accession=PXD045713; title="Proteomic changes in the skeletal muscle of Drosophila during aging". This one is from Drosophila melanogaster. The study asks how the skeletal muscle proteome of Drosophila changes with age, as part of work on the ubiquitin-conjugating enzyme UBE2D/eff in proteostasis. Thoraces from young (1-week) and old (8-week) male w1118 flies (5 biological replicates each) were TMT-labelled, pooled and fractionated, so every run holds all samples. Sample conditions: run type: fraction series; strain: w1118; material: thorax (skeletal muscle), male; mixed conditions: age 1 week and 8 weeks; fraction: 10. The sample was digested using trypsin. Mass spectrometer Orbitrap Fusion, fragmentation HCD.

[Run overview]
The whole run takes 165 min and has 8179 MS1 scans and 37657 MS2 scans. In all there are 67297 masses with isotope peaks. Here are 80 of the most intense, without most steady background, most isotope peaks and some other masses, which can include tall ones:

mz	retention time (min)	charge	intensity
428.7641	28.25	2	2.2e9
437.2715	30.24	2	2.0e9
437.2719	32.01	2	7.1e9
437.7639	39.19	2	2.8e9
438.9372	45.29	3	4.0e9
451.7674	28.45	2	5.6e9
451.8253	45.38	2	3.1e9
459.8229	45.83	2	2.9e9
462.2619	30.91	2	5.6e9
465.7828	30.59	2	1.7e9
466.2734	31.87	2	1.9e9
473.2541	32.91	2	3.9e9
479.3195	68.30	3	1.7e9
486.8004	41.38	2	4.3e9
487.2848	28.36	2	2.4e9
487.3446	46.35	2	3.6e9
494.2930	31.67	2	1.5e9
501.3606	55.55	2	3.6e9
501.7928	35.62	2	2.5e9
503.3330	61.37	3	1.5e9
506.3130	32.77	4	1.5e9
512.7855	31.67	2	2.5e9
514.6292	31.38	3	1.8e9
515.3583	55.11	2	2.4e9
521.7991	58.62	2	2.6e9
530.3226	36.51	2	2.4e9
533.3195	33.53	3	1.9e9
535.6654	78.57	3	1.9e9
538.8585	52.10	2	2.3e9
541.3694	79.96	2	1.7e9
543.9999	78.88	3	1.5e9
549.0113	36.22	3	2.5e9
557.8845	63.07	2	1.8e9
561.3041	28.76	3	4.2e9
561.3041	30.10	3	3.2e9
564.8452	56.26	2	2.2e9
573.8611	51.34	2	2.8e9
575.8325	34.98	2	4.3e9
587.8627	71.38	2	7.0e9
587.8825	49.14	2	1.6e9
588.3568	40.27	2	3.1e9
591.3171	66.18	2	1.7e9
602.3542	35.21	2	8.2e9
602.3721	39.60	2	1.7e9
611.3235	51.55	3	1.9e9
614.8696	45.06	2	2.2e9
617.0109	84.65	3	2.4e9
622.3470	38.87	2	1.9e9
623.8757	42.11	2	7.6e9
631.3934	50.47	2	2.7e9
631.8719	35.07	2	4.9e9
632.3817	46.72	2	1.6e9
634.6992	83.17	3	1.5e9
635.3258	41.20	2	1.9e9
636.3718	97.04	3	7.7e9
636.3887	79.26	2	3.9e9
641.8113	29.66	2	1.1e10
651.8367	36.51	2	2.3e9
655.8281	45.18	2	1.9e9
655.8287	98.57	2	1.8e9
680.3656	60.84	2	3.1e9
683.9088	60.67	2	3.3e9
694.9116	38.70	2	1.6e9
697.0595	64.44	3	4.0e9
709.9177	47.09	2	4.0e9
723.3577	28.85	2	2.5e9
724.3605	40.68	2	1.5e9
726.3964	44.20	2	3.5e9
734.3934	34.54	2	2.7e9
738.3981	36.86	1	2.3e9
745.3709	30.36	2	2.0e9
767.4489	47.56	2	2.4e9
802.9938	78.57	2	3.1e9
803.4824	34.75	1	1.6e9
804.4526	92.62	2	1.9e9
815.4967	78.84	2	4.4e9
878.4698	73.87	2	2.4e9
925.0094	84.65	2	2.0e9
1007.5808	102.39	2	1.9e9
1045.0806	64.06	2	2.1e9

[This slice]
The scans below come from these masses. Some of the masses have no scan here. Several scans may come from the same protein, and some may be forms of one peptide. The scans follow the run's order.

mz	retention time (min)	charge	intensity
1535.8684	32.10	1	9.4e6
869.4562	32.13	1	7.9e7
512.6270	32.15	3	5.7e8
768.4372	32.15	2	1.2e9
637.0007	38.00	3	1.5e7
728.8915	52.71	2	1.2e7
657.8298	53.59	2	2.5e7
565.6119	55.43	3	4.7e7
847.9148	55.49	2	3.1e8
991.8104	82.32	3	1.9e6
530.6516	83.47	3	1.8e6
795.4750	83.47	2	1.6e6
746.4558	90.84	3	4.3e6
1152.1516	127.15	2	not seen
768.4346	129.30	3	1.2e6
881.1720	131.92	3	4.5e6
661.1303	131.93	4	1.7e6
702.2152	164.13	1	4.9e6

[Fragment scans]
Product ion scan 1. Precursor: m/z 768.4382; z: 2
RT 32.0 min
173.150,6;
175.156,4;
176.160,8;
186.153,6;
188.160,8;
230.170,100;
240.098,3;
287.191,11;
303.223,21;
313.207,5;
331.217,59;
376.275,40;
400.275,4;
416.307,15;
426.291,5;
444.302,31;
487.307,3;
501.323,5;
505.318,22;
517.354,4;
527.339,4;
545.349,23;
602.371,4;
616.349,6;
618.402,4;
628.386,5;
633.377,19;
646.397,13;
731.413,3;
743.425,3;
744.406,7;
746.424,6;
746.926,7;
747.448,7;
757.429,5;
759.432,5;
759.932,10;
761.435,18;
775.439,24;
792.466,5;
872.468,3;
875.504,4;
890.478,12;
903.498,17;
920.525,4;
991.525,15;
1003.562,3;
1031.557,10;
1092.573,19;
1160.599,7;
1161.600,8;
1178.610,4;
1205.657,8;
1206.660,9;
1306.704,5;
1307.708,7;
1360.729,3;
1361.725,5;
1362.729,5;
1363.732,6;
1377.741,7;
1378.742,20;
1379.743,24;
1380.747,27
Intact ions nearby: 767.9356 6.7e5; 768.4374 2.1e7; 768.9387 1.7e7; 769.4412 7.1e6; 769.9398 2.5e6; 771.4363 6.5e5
Interpreted peaks: 376.275 (y1 +K(tmt)) | 505.318 (y2 +E) | 633.377 (y3 +Q) | 761.435 (y4 +Q) | 890.478 (y5 +E) | 991.525 (y6 +T) | 1092.573 (y7 +T) | 1205.657 (y8 +I) | 331.217 (b1 +(tmt)-T) | 444.302 (b2 +I) | 545.349 (b3 +T) | 646.397 (b4 +T) | 775.439 (b5 +E) | 903.498 (b6 +Q) | 1031.557 (b7 +Q) | 1160.599 (b8 +E) | 487.307 (y2-H2O) | 616.349 (y3-NH3) | 743.425 (y4-H2O) | 744.406 (y4-NH3) | 872.468 (y5-H2O) | 426.291 (b2-H2O) | 527.339 (b3-H2O) | 628.386 (b4-H2O) | 757.429 (b5-H2O) | 303.223 (a1) | 416.307 (a2) | 517.354 (a3) | 618.402 (a4) | 747.448 (a5) | 875.504 (a6) | 1003.562 (a7) | 759.432 (prec-H2O^2+) | 230.170 (cleaved tag) | 1161.600 (b8 isotope) | 1206.660 (y8 isotope)
Top hit: (tmt)-TITTEQQEK(tmt)
Certainty: 0.99
Runners-up: nothing close

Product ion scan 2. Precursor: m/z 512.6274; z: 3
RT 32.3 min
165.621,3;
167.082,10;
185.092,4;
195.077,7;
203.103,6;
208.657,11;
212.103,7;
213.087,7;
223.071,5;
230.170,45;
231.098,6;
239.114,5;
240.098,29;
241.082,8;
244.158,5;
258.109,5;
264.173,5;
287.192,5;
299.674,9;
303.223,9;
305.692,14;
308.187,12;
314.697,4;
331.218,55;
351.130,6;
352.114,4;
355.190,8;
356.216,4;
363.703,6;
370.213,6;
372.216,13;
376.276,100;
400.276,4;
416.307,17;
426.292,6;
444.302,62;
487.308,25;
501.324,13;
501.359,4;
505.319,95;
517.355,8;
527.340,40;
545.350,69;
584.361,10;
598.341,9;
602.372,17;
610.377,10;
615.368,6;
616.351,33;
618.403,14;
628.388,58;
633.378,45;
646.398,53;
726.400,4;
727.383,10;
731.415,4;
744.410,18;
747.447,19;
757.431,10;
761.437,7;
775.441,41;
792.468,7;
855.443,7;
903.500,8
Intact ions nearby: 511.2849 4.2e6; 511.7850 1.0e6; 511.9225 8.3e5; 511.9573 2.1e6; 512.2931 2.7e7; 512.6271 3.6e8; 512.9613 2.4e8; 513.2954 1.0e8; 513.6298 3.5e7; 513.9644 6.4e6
The same neutral mass as scan 1, in a different charge state and at about the same time. Shared peaks include that scan's b3, b4, b5, b6, y1, y2, y3 and y4.
Interpreted peaks: 376.276 (y1 +K(tmt)) | 505.319 (y2 +E) | 633.378 (y3 +Q) | 761.437 (y4 +Q) | 331.218 (b1 +(tmt)-T) | 444.302 (b2 +I) | 545.350 (b3 +T) | 646.398 (b4 +T) | 775.441 (b5 +E) | 903.500 (b6 +Q) | 487.308 (y2-H2O) | 244.158 (y2-H2O^2+) | 615.368 (y3-H2O) | 616.351 (y3-NH3) | 308.187 (y3-H2O^2+) | 744.410 (y4-NH3) | 372.216 (y4-H2O^2+) | 426.292 (b2-H2O) | 527.340 (b3-H2O) | 628.388 (b4-H2O) | 757.431 (b5-H2O) | 303.223 (a1) | 416.307 (a2) | 517.355 (a3) | 618.403 (a4) | 747.447 (a5) | 185.092 (internal TT-H2O) | 203.103 (internal TT) | 213.087 (internal TE-H2O) | 231.098 (internal TE) | 240.098 (internal EQ-H2O) | 258.109 (internal EQ) | 230.170 (cleaved tag)
Top hit: (tmt)-TITTEQQEK(tmt)
Certainty: 0.99
Runners-up: nothing close

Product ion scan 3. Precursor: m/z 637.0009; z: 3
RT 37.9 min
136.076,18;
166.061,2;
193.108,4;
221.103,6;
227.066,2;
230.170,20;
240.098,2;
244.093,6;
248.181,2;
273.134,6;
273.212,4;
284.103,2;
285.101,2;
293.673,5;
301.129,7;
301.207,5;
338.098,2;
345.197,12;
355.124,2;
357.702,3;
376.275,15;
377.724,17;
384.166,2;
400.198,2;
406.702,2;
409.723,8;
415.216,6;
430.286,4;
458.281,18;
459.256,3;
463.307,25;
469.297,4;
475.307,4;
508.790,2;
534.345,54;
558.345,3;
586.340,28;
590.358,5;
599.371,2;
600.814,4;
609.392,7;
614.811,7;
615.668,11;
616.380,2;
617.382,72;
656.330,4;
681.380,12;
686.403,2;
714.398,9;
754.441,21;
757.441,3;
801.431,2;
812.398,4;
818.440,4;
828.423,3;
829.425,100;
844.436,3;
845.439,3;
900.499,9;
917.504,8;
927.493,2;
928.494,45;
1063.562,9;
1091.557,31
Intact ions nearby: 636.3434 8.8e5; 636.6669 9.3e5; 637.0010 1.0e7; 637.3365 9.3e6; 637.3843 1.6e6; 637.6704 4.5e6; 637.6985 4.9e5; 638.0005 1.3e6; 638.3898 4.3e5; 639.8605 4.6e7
Interpreted peaks: 376.275 (y1 +K(tmt)) | 463.307 (y2 +S) | 534.345 (y3 +A) | 681.380 (y4 +M(ox)) | 818.440 (y5 +H) | 409.723 (y5^2+) | 345.197 (b1 +(tmt)-D) | 458.281 (b2 +L) | 586.340 (b3 +Q) | 714.398 (b4 +Q) | 829.425 (b5 +D) | 928.494 (b6 +V) | 1091.557 (b7 +Y) | 614.811 (b8^2+ +H) | 617.382 (y4-CH4SO) | 754.441 (y5-CH4SO) | 377.724 (y5-CH4SO^2+) | 917.504 (y6-CH4SO) | 812.398 (b5-NH3) | 430.286 (a2) | 558.345 (a3) | 686.403 (a4) | 801.431 (a5) | 900.499 (a6) | 1063.562 (a7) | 615.668 (prec-CH4SO^3+) | 244.093 (internal QD) | 273.134 (internal YH-CO) | 285.101 (internal HM(ox)) | 301.129 (internal YH) | 400.198 (internal VYH) | 136.076 (immonium Y) | 230.170 (cleaved tag)
Top hit: (tmt)-DLQQDVYHM(ox)ASK(tmt)
Certainty: 0.99
Runners-up: nothing close

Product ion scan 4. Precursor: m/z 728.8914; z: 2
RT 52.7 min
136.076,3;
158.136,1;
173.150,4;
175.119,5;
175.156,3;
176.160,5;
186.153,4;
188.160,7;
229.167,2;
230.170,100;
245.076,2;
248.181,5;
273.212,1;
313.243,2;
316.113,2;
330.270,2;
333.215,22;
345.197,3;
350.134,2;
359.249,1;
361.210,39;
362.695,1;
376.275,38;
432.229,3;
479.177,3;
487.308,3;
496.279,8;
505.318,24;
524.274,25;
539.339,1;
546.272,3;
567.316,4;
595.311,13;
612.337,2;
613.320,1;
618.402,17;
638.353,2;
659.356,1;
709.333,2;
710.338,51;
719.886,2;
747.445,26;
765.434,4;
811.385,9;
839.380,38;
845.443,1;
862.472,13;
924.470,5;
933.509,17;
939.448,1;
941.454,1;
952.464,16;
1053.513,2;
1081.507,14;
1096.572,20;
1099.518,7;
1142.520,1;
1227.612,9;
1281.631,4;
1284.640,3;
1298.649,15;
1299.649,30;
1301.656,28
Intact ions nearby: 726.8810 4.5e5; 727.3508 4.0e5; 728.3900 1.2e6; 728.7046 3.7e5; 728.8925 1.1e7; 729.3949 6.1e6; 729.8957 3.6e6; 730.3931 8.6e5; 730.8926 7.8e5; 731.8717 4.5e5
Interpreted peaks: 376.275 (y1 +K(tmt)) | 505.318 (y2 +E) | 618.402 (y3 +I) | 747.445 (y4 +E) | 862.472 (y5 +D) | 933.509 (y6 +A) | 1096.572 (y7 +Y) | 361.210 (b1 +(tmt)-M) | 524.274 (b2 +Y) | 595.311 (b3 +A) | 710.338 (b4 +D) | 839.380 (b5 +E) | 952.464 (b6 +I) | 1081.507 (b7 +E) | 359.249 (y1-NH3) | 487.308 (y2-H2O) | 845.443 (y5-NH3) | 333.215 (a1) | 496.279 (a2) | 567.316 (a3) | 811.385 (a5) | 924.470 (a6) | 1053.513 (a7) | 719.886 (prec-H2O^2+) | 245.076 (internal DE) | 316.113 (internal ADE) | 350.134 (internal YAD) | 479.177 (internal YADE) | 136.076 (immonium Y) | 230.170 (cleaved tag)
Top hit: (tmt)-MYADEIEK(tmt)
Certainty: 0.99
Runners-up: nothing close

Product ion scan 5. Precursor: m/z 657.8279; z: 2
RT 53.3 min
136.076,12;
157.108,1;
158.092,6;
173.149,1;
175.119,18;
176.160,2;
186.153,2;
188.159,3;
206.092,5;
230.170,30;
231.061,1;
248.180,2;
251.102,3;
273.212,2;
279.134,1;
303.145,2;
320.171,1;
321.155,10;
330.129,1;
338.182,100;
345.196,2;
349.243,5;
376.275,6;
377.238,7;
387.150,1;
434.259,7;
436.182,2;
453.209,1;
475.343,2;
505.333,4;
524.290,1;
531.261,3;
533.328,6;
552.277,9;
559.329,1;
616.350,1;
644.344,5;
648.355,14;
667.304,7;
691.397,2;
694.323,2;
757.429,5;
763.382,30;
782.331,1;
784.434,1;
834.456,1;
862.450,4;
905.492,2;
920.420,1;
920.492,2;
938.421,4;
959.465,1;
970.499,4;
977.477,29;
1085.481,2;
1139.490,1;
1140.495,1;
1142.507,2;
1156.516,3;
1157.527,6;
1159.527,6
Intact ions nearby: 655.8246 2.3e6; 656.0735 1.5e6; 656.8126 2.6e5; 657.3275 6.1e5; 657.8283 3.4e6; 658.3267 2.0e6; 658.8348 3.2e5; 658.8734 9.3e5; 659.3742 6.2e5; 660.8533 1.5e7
Interpreted peaks: 175.119 (y1 +R) | 338.182 (y2 +Y) | 453.209 (y3 +D) | 552.277 (y4 +V) | 667.304 (y5 +D) | 782.331 (y6 +D) | 938.421 (y8 +GV) | 377.238 (b1 +(tmt)-F) | 434.259 (b2 +G) | 533.328 (b3 +V) | 648.355 (b4 +D) | 763.382 (b5 +D) | 862.450 (b6 +V) | 977.477 (b7 +D) | 157.108 (y1-H2O) | 158.092 (y1-NH3) | 320.171 (y2-H2O) | 321.155 (y2-NH3) | 436.182 (y3-NH3) | 959.465 (b7-H2O) | 349.243 (a1) | 505.333 (a3) | 834.456 (a6) | 231.061 (internal DD) | 330.129 (internal VDD) | 387.150 (internal GVDD) | 136.076 (immonium Y) | 230.170 (cleaved tag)
Top hit: (tmt)-FGVDDVDYR
Certainty: 0.99
Runners-up: nothing close

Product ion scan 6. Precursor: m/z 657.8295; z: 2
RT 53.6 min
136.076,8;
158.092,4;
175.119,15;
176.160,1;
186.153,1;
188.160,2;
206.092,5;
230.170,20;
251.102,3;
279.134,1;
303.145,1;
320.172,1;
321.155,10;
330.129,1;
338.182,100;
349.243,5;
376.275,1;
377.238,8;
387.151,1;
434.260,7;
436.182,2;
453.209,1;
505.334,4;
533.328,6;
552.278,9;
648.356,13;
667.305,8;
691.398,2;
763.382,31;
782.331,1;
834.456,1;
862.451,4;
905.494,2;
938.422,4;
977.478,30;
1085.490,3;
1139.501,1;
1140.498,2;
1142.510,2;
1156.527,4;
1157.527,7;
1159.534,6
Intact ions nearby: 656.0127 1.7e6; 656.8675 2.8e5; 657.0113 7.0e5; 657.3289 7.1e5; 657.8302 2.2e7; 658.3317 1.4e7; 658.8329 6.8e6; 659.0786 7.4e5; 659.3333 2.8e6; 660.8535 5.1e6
Same precursor as scan 5 and at about the same time. The peaks in common include that scan's b7, y1, y2, y3, y4, y5, y6 and y8.
Interpreted peaks: 175.119 (y1 +R) | 338.182 (y2 +Y) | 453.209 (y3 +D) | 552.278 (y4 +V) | 667.305 (y5 +D) | 782.331 (y6 +D) | 938.422 (y8 +GV) | 377.238 (b1 +(tmt)-F) | 434.260 (b2 +G) | 533.328 (b3 +V) | 648.356 (b4 +D) | 763.382 (b5 +D) | 862.451 (b6 +V) | 977.478 (b7 +D) | 158.092 (y1-NH3) | 320.172 (y2-H2O) | 321.155 (y2-NH3) | 436.182 (y3-NH3) | 349.243 (a1) | 505.334 (a3) | 834.456 (a6) | 330.129 (internal VDD) | 387.151 (internal GVDD) | 136.076 (immonium Y) | 230.170 (cleaved tag)
Top hit: (tmt)-FGVDDVDYR
Certainty: 0.99
Runners-up: nothing close

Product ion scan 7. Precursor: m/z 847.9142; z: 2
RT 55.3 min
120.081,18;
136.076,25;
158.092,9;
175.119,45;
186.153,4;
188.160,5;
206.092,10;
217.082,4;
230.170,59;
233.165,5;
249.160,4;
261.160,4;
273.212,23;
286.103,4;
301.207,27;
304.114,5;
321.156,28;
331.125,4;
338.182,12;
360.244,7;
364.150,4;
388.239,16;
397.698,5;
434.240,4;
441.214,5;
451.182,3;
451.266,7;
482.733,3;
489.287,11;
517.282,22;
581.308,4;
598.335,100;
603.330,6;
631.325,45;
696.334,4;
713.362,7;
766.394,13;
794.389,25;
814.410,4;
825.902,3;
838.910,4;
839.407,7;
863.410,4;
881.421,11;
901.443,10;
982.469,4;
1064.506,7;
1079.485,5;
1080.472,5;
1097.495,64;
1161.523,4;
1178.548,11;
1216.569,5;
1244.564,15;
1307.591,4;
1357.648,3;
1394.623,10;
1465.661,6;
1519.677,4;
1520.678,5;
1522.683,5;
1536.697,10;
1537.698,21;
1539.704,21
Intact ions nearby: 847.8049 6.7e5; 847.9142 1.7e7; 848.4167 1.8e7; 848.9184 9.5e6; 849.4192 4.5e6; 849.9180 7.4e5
Interpreted peaks: 175.119 (y1 +R) | 338.182 (y2 +Y) | 451.266 (y3 +I) | 598.335 (y4 +F) | 713.362 (y5 +D) | 814.410 (y6 +T) | 901.443 (y7 +S) | 1064.506 (y8 +Y) | 1178.548 (y9 +N) | 1307.591 (y10 +E) | 1394.623 (y11 +S) | 301.207 (b1 +(tmt)-A) | 388.239 (b2 +S) | 517.282 (b3 +E) | 631.325 (b4 +N) | 794.389 (b5 +Y) | 881.421 (b6 +S) | 982.469 (b7 +T) | 1097.495 (b8 +D) | 1244.564 (b9 +F) | 1357.648 (b10 +I) | 158.092 (y1-NH3) | 321.156 (y2-NH3) | 434.240 (y3-NH3) | 581.308 (y4-NH3) | 696.334 (y5-NH3) | 1161.523 (y9-NH3) | 863.410 (b6-H2O) | 1079.485 (b8-H2O) | 1080.472 (b8-NH3) | 273.212 (a1) | 360.244 (a2) | 489.287 (a3) | 603.330 (a4) | 766.394 (a5) | 1216.569 (a9) | 838.910 (prec-H2O^2+) | 839.407 (prec-NH3^2+) | 217.082 (internal SE) | 233.165 (internal FI-CO) | 261.160 (internal FI) | 286.103 (internal STD-H2O) | 304.114 (internal STD) | 331.125 (internal SEN) | 364.150 (internal TDF) | 451.182 (internal STDF) | 120.081 (immonium F) | 136.076 (immonium Y) | 230.170 (cleaved tag)
Top hit: (tmt)-ASENYSTDFIYR
Certainty: 0.99
Runners-up: nothing close

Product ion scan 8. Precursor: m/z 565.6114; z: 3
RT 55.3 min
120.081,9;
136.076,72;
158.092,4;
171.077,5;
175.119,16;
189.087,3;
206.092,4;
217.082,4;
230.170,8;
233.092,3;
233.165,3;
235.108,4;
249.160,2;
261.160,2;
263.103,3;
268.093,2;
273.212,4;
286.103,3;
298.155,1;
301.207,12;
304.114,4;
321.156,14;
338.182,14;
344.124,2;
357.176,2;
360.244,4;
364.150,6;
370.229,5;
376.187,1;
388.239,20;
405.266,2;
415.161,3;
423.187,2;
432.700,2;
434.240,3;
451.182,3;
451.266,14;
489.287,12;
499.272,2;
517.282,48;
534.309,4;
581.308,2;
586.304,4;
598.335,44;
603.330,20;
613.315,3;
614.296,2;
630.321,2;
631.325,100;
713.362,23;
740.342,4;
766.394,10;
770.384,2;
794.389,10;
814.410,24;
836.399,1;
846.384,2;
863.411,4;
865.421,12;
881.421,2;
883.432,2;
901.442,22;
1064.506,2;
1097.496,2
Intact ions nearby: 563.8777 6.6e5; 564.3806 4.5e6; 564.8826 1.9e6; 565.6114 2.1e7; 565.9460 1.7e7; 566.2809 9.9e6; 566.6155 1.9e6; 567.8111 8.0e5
The same neutral mass as scan 7, at another charge and at about the same time. The peaks in common include scan 7's y1, y2, y3, y4, y5, y6, y7 and y8.
Interpreted peaks: 175.119 (y1 +R) | 338.182 (y2 +Y) | 451.266 (y3 +I) | 598.335 (y4 +F) | 713.362 (y5 +D) | 814.410 (y6 +T) | 901.442 (y7 +S) | 1064.506 (y8 +Y) | 301.207 (b1 +(tmt)-A) | 388.239 (b2 +S) | 517.282 (b3 +E) | 631.325 (b4 +N) | 794.389 (b5 +Y) | 881.421 (b6 +S) | 1097.496 (b8 +TD) | 158.092 (y1-NH3) | 321.156 (y2-NH3) | 434.240 (y3-NH3) | 581.308 (y4-NH3) | 883.432 (y7-H2O) | 370.229 (b2-H2O) | 499.272 (b3-H2O) | 613.315 (b4-H2O) | 614.296 (b4-NH3) | 863.411 (b6-H2O) | 273.212 (a1) | 360.244 (a2) | 489.287 (a3) | 603.330 (a4) | 766.394 (a5) | 171.077 (internal ST-H2O) | 189.087 (internal ST) | 217.082 (internal SE) | 233.165 (internal FI-CO) | 235.108 (internal DF-CO) | 261.160 (internal FI) | 263.103 (internal DF) | 286.103 (internal STD-H2O) | 304.114 (internal STD) | 364.150 (internal TDF) | 376.187 (internal DFI) | 451.182 (internal STDF) | 120.081 (immonium F) | 136.076 (immonium Y) | 230.170 (cleaved tag)
Top hit: (tmt)-ASENYSTDFIYR
Certainty: 0.99
Runners-up: nothing close

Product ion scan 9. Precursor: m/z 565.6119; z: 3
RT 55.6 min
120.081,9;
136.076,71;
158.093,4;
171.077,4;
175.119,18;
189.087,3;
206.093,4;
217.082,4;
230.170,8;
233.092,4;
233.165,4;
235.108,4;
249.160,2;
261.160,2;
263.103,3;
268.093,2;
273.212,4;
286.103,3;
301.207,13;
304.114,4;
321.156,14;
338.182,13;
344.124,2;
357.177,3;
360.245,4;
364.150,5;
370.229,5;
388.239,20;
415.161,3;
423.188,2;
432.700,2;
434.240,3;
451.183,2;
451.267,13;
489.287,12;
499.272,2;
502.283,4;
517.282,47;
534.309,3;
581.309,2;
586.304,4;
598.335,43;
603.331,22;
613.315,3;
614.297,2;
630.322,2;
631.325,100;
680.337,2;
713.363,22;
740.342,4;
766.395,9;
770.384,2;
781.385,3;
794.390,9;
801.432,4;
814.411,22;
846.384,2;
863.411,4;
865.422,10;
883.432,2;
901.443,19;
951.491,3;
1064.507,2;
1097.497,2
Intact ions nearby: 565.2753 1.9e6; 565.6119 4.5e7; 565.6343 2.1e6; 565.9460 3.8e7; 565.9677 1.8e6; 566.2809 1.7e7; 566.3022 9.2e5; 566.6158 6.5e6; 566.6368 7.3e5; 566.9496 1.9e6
The same neutral mass as scan 7, at another charge and at about the same time. Recurring here: scan 7's y1, y2, y3, y4, y5, y6, y7 and y8.
Interpreted peaks: 175.119 (y1 +R) | 338.182 (y2 +Y) | 451.267 (y3 +I) | 598.335 (y4 +F) | 713.363 (y5 +D) | 814.411 (y6 +T) | 901.443 (y7 +S) | 1064.507 (y8 +Y) | 301.207 (b1 +(tmt)-A) | 388.239 (b2 +S) | 517.282 (b3 +E) | 631.325 (b4 +N) | 794.390 (b5 +Y) | 1097.497 (b8 +STD) | 158.093 (y1-NH3) | 321.156 (y2-NH3) | 434.240 (y3-NH3) | 581.309 (y4-NH3) | 883.432 (y7-H2O) | 370.229 (b2-H2O) | 499.272 (b3-H2O) | 613.315 (b4-H2O) | 614.297 (b4-NH3) | 863.411 (b6-H2O) | 273.212 (a1) | 360.245 (a2) | 489.287 (a3) | 603.331 (a4) | 766.395 (a5) | 171.077 (internal ST-H2O) | 189.087 (internal ST) | 217.082 (internal SE) | 233.165 (internal FI-CO) | 235.108 (internal DF-CO) | 261.160 (internal FI) | 263.103 (internal DF) | 286.103 (internal STD-H2O) | 304.114 (internal STD) | 364.150 (internal TDF) | 451.183 (internal STDF) | 120.081 (immonium F) | 136.076 (immonium Y) | 230.170 (cleaved tag)
Top hit: (tmt)-ASENYSTDFIYR
Certainty: 0.99
Runners-up: nothing close

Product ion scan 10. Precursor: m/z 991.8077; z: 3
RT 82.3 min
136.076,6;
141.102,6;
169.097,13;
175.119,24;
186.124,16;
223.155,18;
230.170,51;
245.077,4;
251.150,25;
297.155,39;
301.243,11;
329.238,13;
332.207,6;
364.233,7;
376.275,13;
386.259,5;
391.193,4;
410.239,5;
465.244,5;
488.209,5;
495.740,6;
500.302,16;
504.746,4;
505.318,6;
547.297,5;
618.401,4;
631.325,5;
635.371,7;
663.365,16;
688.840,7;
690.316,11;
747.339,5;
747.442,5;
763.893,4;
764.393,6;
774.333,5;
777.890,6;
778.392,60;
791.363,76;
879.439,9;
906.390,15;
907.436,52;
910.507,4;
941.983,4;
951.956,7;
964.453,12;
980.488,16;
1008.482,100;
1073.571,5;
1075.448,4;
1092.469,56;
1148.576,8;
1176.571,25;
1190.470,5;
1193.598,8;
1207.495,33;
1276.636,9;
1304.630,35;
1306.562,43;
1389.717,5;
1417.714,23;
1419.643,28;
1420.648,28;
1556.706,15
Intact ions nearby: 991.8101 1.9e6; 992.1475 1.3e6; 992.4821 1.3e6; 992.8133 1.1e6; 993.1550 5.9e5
Interpreted peaks: 175.119 (y1 +R) | 391.193 (y3 +SE) | 690.316 (y6 +GQN) | 791.363 (y7 +T) | 906.390 (y8 +D) | 1092.469 (y9 +W) | 1207.495 (y10 +D) | 1306.562 (y11 +V) | 1419.643 (y12 +L) | 1556.706 (y13 +H) | 329.238 (b1 +(tmt)-V) | 386.259 (b2 +G) | 500.302 (b3 +N) | 663.365 (b4 +Y) | 778.392 (b5 +D) | 907.436 (b6 +E) | 1008.482 (b7 +T) | 1176.571 (b9 +PA) | 1304.630 (b10 +Q) | 1417.714 (b11 +L) | 777.890 (b12^2+ +H) | 488.209 (y4-NH3) | 774.333 (y7-NH3) | 1075.448 (y9-NH3) | 1190.470 (y10-NH3) | 301.243 (a1) | 635.371 (a4) | 879.439 (a6) | 980.488 (a7) | 1148.576 (a9) | 1276.636 (a10) | 1389.717 (a11) | 141.102 (internal PA-CO) | 169.097 (internal PA) | 223.155 (internal LH-CO) | 245.077 (internal DE) | 251.150 (internal LH) | 297.155 (internal PAQ) | 364.233 (internal LHL) | 410.239 (internal PAQL) | 465.244 (internal HLVD) | 547.297 (internal PAQLH) | 136.076 (immonium Y) | 230.170 (cleaved tag) | 1420.648 (y12 isotope)
Top hit: (tmt)-VGNYDETPAQLHLVDWDTGQNSER
Certainty: 0.99
Runners-up: nothing close

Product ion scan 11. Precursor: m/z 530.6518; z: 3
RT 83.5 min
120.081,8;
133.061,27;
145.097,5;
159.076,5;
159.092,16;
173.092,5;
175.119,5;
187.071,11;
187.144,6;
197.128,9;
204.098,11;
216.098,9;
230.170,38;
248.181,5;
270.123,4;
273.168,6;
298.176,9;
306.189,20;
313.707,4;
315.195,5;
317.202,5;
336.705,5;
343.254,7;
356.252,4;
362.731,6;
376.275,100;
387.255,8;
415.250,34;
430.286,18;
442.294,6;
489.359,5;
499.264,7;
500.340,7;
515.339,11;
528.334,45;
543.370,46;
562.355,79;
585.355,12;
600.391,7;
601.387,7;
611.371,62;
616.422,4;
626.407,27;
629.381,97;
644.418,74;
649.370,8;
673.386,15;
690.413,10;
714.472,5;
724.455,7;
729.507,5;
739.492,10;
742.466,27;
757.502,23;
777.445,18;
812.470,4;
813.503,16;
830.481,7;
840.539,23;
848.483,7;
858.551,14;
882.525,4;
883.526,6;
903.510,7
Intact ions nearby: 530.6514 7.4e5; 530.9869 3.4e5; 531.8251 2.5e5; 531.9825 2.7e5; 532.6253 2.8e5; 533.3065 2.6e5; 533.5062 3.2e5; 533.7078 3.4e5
Interpreted peaks: 376.275 (y1 +K(tmt)) | 562.355 (y2 +W) | 690.413 (y3 +Q) | 777.445 (y4 +S) | 848.483 (y5 +A) | 415.250 (b3 +(tmt)-GGA) | 528.334 (b4 +L) | 629.381 (b5 +T) | 742.466 (b6 +L) | 813.503 (b7 +A) | 273.168 (y2-NH3^2+) | 673.386 (y3-NH3) | 611.371 (b5-H2O) | 724.455 (b6-H2O) | 882.525 (b8-H2O) | 387.255 (a3) | 500.340 (a4) | 601.387 (a5) | 714.472 (a6) | 159.076 (internal AS) | 216.098 (internal SQ) | 159.092 (immonium W) | 230.170 (cleaved tag)
Top hit: (tmt)-GGALTLASQWK(tmt)
Certainty: 0.99
Runners-up: nothing close

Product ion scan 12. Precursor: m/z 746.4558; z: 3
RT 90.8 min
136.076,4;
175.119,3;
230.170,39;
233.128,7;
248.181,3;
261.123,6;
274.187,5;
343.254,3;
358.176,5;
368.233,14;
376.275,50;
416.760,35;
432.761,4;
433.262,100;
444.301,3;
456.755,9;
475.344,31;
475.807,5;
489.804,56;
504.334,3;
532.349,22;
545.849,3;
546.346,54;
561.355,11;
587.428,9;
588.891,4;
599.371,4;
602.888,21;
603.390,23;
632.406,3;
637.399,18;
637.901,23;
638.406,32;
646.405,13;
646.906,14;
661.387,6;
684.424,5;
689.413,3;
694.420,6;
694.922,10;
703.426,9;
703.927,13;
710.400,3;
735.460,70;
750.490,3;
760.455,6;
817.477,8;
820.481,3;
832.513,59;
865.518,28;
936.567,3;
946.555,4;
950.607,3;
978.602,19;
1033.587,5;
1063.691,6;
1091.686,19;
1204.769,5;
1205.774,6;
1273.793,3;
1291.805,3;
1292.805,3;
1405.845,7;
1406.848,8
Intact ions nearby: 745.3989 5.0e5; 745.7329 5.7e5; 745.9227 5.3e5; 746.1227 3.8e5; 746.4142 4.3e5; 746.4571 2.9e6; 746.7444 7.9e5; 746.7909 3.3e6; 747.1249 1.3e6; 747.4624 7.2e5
Interpreted peaks: 376.275 (y1 +K(tmt)) | 475.344 (y2 +V) | 638.406 (y3 +Y) | 735.460 (y4 +P) | 368.233 (y4^2+) | 832.513 (y5 +P) | 416.760 (y5^2+) | 946.555 (y6 +N) | 1033.587 (y7 +S) | 587.428 (b1 +(tmt)-K(tmt)) | 750.490 (b2 +Y) | 865.518 (b3 +D) | 433.262 (b3^2+) | 978.602 (b4 +L) | 489.804 (b4^2+) | 1091.686 (b5 +I) | 546.346 (b5^2+) | 1204.769 (b6 +I) | 602.888 (b6^2+) | 1291.805 (b7 +S) | 646.405 (b7^2+) | 1405.845 (b8 +N) | 703.426 (b8^2+) | 1273.793 (b7-H2O) | 637.399 (b7-H2O^2+) | 694.420 (b8-H2O^2+) | 950.607 (a4) | 1063.691 (a5) | 233.128 (internal PY-CO) | 261.123 (internal PY) | 358.176 (internal PPY) | 136.076 (immonium Y) | 230.170 (cleaved tag) | 603.390 (b6^2+ isotope) | 637.901 (b7-H2O^2+ isotope) | 646.906 (b7^2+ isotope) | 694.922 (b8-H2O^2+ isotope) | 703.927 (b8^2+ isotope) | 1205.774 (b6 isotope) | 1292.805 (b7 isotope) | 1406.848 (b8 isotope)
Top hit: (tmt)-K(tmt)YDLIISNPPYVK(tmt)
Certainty: 0.99
Runners-up: nothing close

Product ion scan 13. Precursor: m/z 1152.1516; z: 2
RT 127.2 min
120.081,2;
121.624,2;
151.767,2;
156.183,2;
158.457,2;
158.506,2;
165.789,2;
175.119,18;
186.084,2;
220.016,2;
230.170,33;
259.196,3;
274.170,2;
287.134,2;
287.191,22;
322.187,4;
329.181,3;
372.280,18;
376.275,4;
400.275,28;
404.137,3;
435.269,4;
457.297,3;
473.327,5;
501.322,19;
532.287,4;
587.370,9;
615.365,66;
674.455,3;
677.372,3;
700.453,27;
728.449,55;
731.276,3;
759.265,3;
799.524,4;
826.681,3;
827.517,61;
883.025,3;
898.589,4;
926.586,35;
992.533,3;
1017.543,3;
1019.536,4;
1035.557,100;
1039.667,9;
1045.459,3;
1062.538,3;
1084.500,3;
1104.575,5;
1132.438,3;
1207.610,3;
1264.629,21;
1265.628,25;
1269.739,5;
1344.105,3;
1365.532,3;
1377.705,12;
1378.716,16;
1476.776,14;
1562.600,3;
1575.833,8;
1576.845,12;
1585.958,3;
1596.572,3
Interpreted peaks: 175.119 (y1 +R) | 322.187 (y2 +F) | 435.269 (y3 +L) | 677.372 (y6 +GAN) | 1035.557 (y10) | 1207.610 (y12 +GD) | 1264.629 (y13 +G) | 1377.705 (y14 +I) | 1476.776 (y15 +V) | 1575.833 (y16 +V) | 287.191 (b1 +(tmt)-G) | 400.275 (b2 +I) | 501.322 (b3 +T) | 615.365 (b4 +N) | 728.449 (b5 +L) | 827.517 (b6 +V) | 926.586 (b7 +V) | 1039.667 (b8 +I) | 532.287 (y4-NH3) | 1017.543 (y10-H2O) | 259.196 (a1) | 372.280 (a2) | 473.327 (a3) | 587.370 (a4) | 700.453 (a5) | 799.524 (a6) | 898.589 (a7) | 329.181 (internal ITN) | 120.081 (immonium F) | 230.170 (cleaved tag) | 1265.628 (y13 isotope) | 1378.716 (y14 isotope) | 1576.845 (y16 isotope)
Top hit: (tmt)-GITNLVVIGGDGSLTGANLFR
Certainty: 0.99
Runners-up: nothing close

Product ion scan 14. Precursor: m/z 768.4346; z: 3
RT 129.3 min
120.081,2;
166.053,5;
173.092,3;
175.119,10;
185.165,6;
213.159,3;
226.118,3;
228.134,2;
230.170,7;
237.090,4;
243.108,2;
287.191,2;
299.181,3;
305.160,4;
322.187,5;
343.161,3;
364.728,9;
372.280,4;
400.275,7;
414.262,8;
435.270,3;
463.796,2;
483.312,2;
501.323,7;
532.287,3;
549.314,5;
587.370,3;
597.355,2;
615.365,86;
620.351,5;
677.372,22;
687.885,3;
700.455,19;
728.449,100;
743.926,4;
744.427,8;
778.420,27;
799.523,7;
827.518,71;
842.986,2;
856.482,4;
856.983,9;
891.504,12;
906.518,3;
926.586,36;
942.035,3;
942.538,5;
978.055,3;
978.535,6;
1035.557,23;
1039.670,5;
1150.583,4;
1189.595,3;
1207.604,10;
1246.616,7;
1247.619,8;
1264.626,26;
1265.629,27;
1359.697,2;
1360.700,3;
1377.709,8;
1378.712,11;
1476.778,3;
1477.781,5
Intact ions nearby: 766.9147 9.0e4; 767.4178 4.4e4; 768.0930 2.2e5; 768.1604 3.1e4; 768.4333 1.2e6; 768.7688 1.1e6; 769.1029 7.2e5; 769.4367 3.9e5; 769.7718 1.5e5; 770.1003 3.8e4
Same neutral mass as scan 13, in a different charge state, but 2 min later. Recurring here: that scan's y2, y3, y6, y10, y12, y13, y14 and y15.
Interpreted peaks: 175.119 (y1 +R) | 322.187 (y2 +F) | 435.270 (y3 +L) | 549.314 (y4 +N) | 620.351 (y5 +A) | 677.372 (y6 +G) | 778.420 (y7 +T) | 891.504 (y8 +L) | 978.535 (y9 +S) | 1035.557 (y10 +G) | 1150.583 (y11 +D) | 1207.604 (y12 +G) | 1264.626 (y13 +G) | 1377.709 (y14 +I) | 1476.778 (y15 +V) | 287.191 (b1 +(tmt)-G) | 400.275 (b2 +I) | 501.323 (b3 +T) | 615.365 (b4 +N) | 728.449 (b5 +L) | 827.518 (b6 +V) | 926.586 (b7 +V) | 1039.670 (b8 +I) | 305.160 (y2-NH3) | 532.287 (y4-NH3) | 1189.595 (y12-H2O) | 1246.616 (y13-H2O) | 1359.697 (y14-H2O) | 483.312 (b3-H2O) | 597.355 (b4-H2O) | 372.280 (a2) | 587.370 (a4) | 700.455 (a5) | 799.523 (a6) | 185.165 (internal LV-CO) | 213.159 (internal LV) | 228.134 (internal NL) | 243.108 (internal GAN) | 343.161 (internal IGGD) | 120.081 (immonium F) | 230.170 (cleaved tag) | 1247.619 (y13-H2O isotope) | 1265.629 (y13 isotope) | 1360.700 (y14-H2O isotope) | 1378.712 (y14 isotope) | 1477.781 (y15 isotope)
Top hit: (tmt)-GITNLVVIGGDGSLTGANLFR
Certainty: 0.99
Runners-up: nothing close

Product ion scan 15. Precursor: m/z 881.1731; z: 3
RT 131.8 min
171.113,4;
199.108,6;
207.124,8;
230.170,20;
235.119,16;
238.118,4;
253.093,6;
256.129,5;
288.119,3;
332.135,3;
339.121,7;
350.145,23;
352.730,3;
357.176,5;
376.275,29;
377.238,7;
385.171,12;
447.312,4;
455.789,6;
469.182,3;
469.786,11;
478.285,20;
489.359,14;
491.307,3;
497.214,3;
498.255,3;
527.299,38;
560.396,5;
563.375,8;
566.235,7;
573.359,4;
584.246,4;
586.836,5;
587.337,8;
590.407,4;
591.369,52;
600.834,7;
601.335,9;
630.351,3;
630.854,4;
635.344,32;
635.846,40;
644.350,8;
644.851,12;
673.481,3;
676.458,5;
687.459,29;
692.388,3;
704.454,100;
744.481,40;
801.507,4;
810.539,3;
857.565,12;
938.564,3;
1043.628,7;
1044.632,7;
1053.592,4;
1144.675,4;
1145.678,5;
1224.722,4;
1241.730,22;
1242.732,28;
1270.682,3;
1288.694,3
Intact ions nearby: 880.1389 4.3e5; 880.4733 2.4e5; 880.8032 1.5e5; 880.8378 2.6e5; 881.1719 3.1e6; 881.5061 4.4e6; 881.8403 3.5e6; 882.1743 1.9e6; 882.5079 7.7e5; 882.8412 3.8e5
Interpreted peaks: 376.275 (y1 +K(tmt)) | 489.359 (y2 +L) | 590.407 (y3 +T) | 687.459 (y4 +P) | 744.481 (y5 +G) | 857.565 (y6 +L) | 1043.628 (y8 +GE) | 1144.675 (y9 +T) | 1241.730 (y10 +P) | 377.238 (b1 +(tmt)-F) | 478.285 (b2 +T) | 591.369 (b3 +I) | 704.454 (b4 +L) | 801.507 (b5 +P) | 938.564 (b6 +H) | 469.786 (b6^2+) | 1053.592 (b7 +D) | 527.299 (b7^2+) | 600.834 (b8^2+ +F) | 644.350 (b9^2+ +S) | 573.359 (b3-H2O) | 635.344 (b9-H2O^2+) | 563.375 (a3) | 676.458 (a4) | 171.113 (internal LG) | 199.108 (internal PT) | 207.124 (internal PH-CO) | 235.119 (internal PH) | 238.118 (internal PTG-H2O) | 253.093 (internal HD) | 256.129 (internal PTG) | 288.119 (internal TGE) | 350.145 (internal PHD) | 357.176 (internal GELG) | 385.171 (internal PTGE) | 497.214 (internal PHDF) | 498.255 (internal PTGEL) | 584.246 (internal PHDFS) | 230.170 (cleaved tag) | 601.335 (b8^2+ isotope) | 635.846 (b9-H2O^2+ isotope) | 644.851 (b9^2+ isotope) | 1044.632 (y8 isotope) | 1145.678 (y9 isotope) | 1242.732 (y10 isotope)
Top hit: (tmt)-FTILPHDFSIPTGELGPTLK(tmt)
Certainty: 0.99
Runners-up: nothing close

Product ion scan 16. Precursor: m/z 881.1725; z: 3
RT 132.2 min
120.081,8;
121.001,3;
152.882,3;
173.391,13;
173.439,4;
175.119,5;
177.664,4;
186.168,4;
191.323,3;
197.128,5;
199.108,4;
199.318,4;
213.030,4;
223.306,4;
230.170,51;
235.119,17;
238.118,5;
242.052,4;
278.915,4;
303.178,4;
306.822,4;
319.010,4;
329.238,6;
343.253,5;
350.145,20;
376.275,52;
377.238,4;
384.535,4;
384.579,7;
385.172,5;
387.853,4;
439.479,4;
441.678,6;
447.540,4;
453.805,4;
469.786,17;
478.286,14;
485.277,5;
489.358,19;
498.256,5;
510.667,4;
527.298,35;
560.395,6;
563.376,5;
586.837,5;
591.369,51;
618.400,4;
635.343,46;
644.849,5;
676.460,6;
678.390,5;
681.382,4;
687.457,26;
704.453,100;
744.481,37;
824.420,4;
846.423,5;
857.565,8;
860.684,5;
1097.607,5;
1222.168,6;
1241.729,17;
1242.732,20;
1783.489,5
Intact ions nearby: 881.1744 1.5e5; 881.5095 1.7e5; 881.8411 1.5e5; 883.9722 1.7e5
The same precursor as scan 15 and at about the same time. Shared peaks include scan 15's b6^2+, b7^2+, y1, y2, y4, y5, y6 and y10.
Interpreted peaks: 376.275 (y1 +K(tmt)) | 489.358 (y2 +L) | 687.457 (y4 +PT) | 744.481 (y5 +G) | 857.565 (y6 +L) | 1241.729 (y10) | 377.238 (b1 +(tmt)-F) | 478.286 (b2 +T) | 591.369 (b3 +I) | 704.453 (b4 +L) | 469.786 (b6^2+ +PH) | 527.298 (b7^2+ +D) | 635.343 (b9-H2O^2+) | 563.376 (a3) | 676.460 (a4) | 199.108 (internal PT) | 235.119 (internal PH) | 350.145 (internal PHD) | 385.172 (internal PTGE) | 498.256 (internal PTGEL) | 120.081 (immonium F) | 230.170 (cleaved tag) | 1242.732 (y10 isotope)
Top hit: (tmt)-FTILPHDFSIPTGELGPTLK(tmt)
Certainty: 0.99
Runners-up: nothing close

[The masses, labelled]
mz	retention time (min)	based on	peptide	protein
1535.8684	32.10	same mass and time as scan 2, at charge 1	(tmt)-TITTEQQEK(tmt)	Pfk
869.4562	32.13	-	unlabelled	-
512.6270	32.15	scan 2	(tmt)-TITTEQQEK(tmt)	Pfk
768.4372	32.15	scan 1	(tmt)-TITTEQQEK(tmt)	Pfk
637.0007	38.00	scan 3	(tmt)-DLQQDVYHM(ox)ASK(tmt)	Pfk
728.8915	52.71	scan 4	(tmt)-MYADEIEK(tmt)	bgm
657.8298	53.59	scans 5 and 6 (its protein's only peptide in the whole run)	(tmt)-FGVDDVDYR	PIP4K (rests on one peptide)
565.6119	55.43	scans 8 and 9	(tmt)-ASENYSTDFIYR	Pfk
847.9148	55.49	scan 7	(tmt)-ASENYSTDFIYR	Pfk
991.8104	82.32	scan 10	(tmt)-VGNYDETPAQLHLVDWDTGQNSER	Crag
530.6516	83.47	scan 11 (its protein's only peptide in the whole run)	(tmt)-GGALTLASQWK(tmt)	Asator (rests on one peptide)
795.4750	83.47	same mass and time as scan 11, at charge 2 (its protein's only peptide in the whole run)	(tmt)-GGALTLASQWK(tmt)	Asator (rests on one peptide)
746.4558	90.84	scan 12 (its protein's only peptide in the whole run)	(tmt)-K(tmt)YDLIISNPPYVK(tmt)	HemK1 (rests on one peptide)
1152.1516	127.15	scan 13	(tmt)-GITNLVVIGGDGSLTGANLFR	Pfk
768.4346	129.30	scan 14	(tmt)-GITNLVVIGGDGSLTGANLFR	Pfk
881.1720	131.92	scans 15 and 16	(tmt)-FTILPHDFSIPTGELGPTLK(tmt)	bgm
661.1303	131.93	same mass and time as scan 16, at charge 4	(tmt)-FTILPHDFSIPTGELGPTLK(tmt)	bgm
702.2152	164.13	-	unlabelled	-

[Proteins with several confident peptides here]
- Scans 1, 2, 3, 7, 8, 9, 13 and 14: 4 peptides of ATP-dependent 6-phosphofructokinase (Pfk, P52034). These scans cover residues 111-131, 146-154, 613-624 and 640-651 of its 788 residues.
- Scans 4, 15 and 16: 2 peptides of Very long-chain-fatty-acid--CoA ligase bubblegum (bgm, Q9V3S9). These scans cover residues 628-647 and 656-663 of its 666 residues.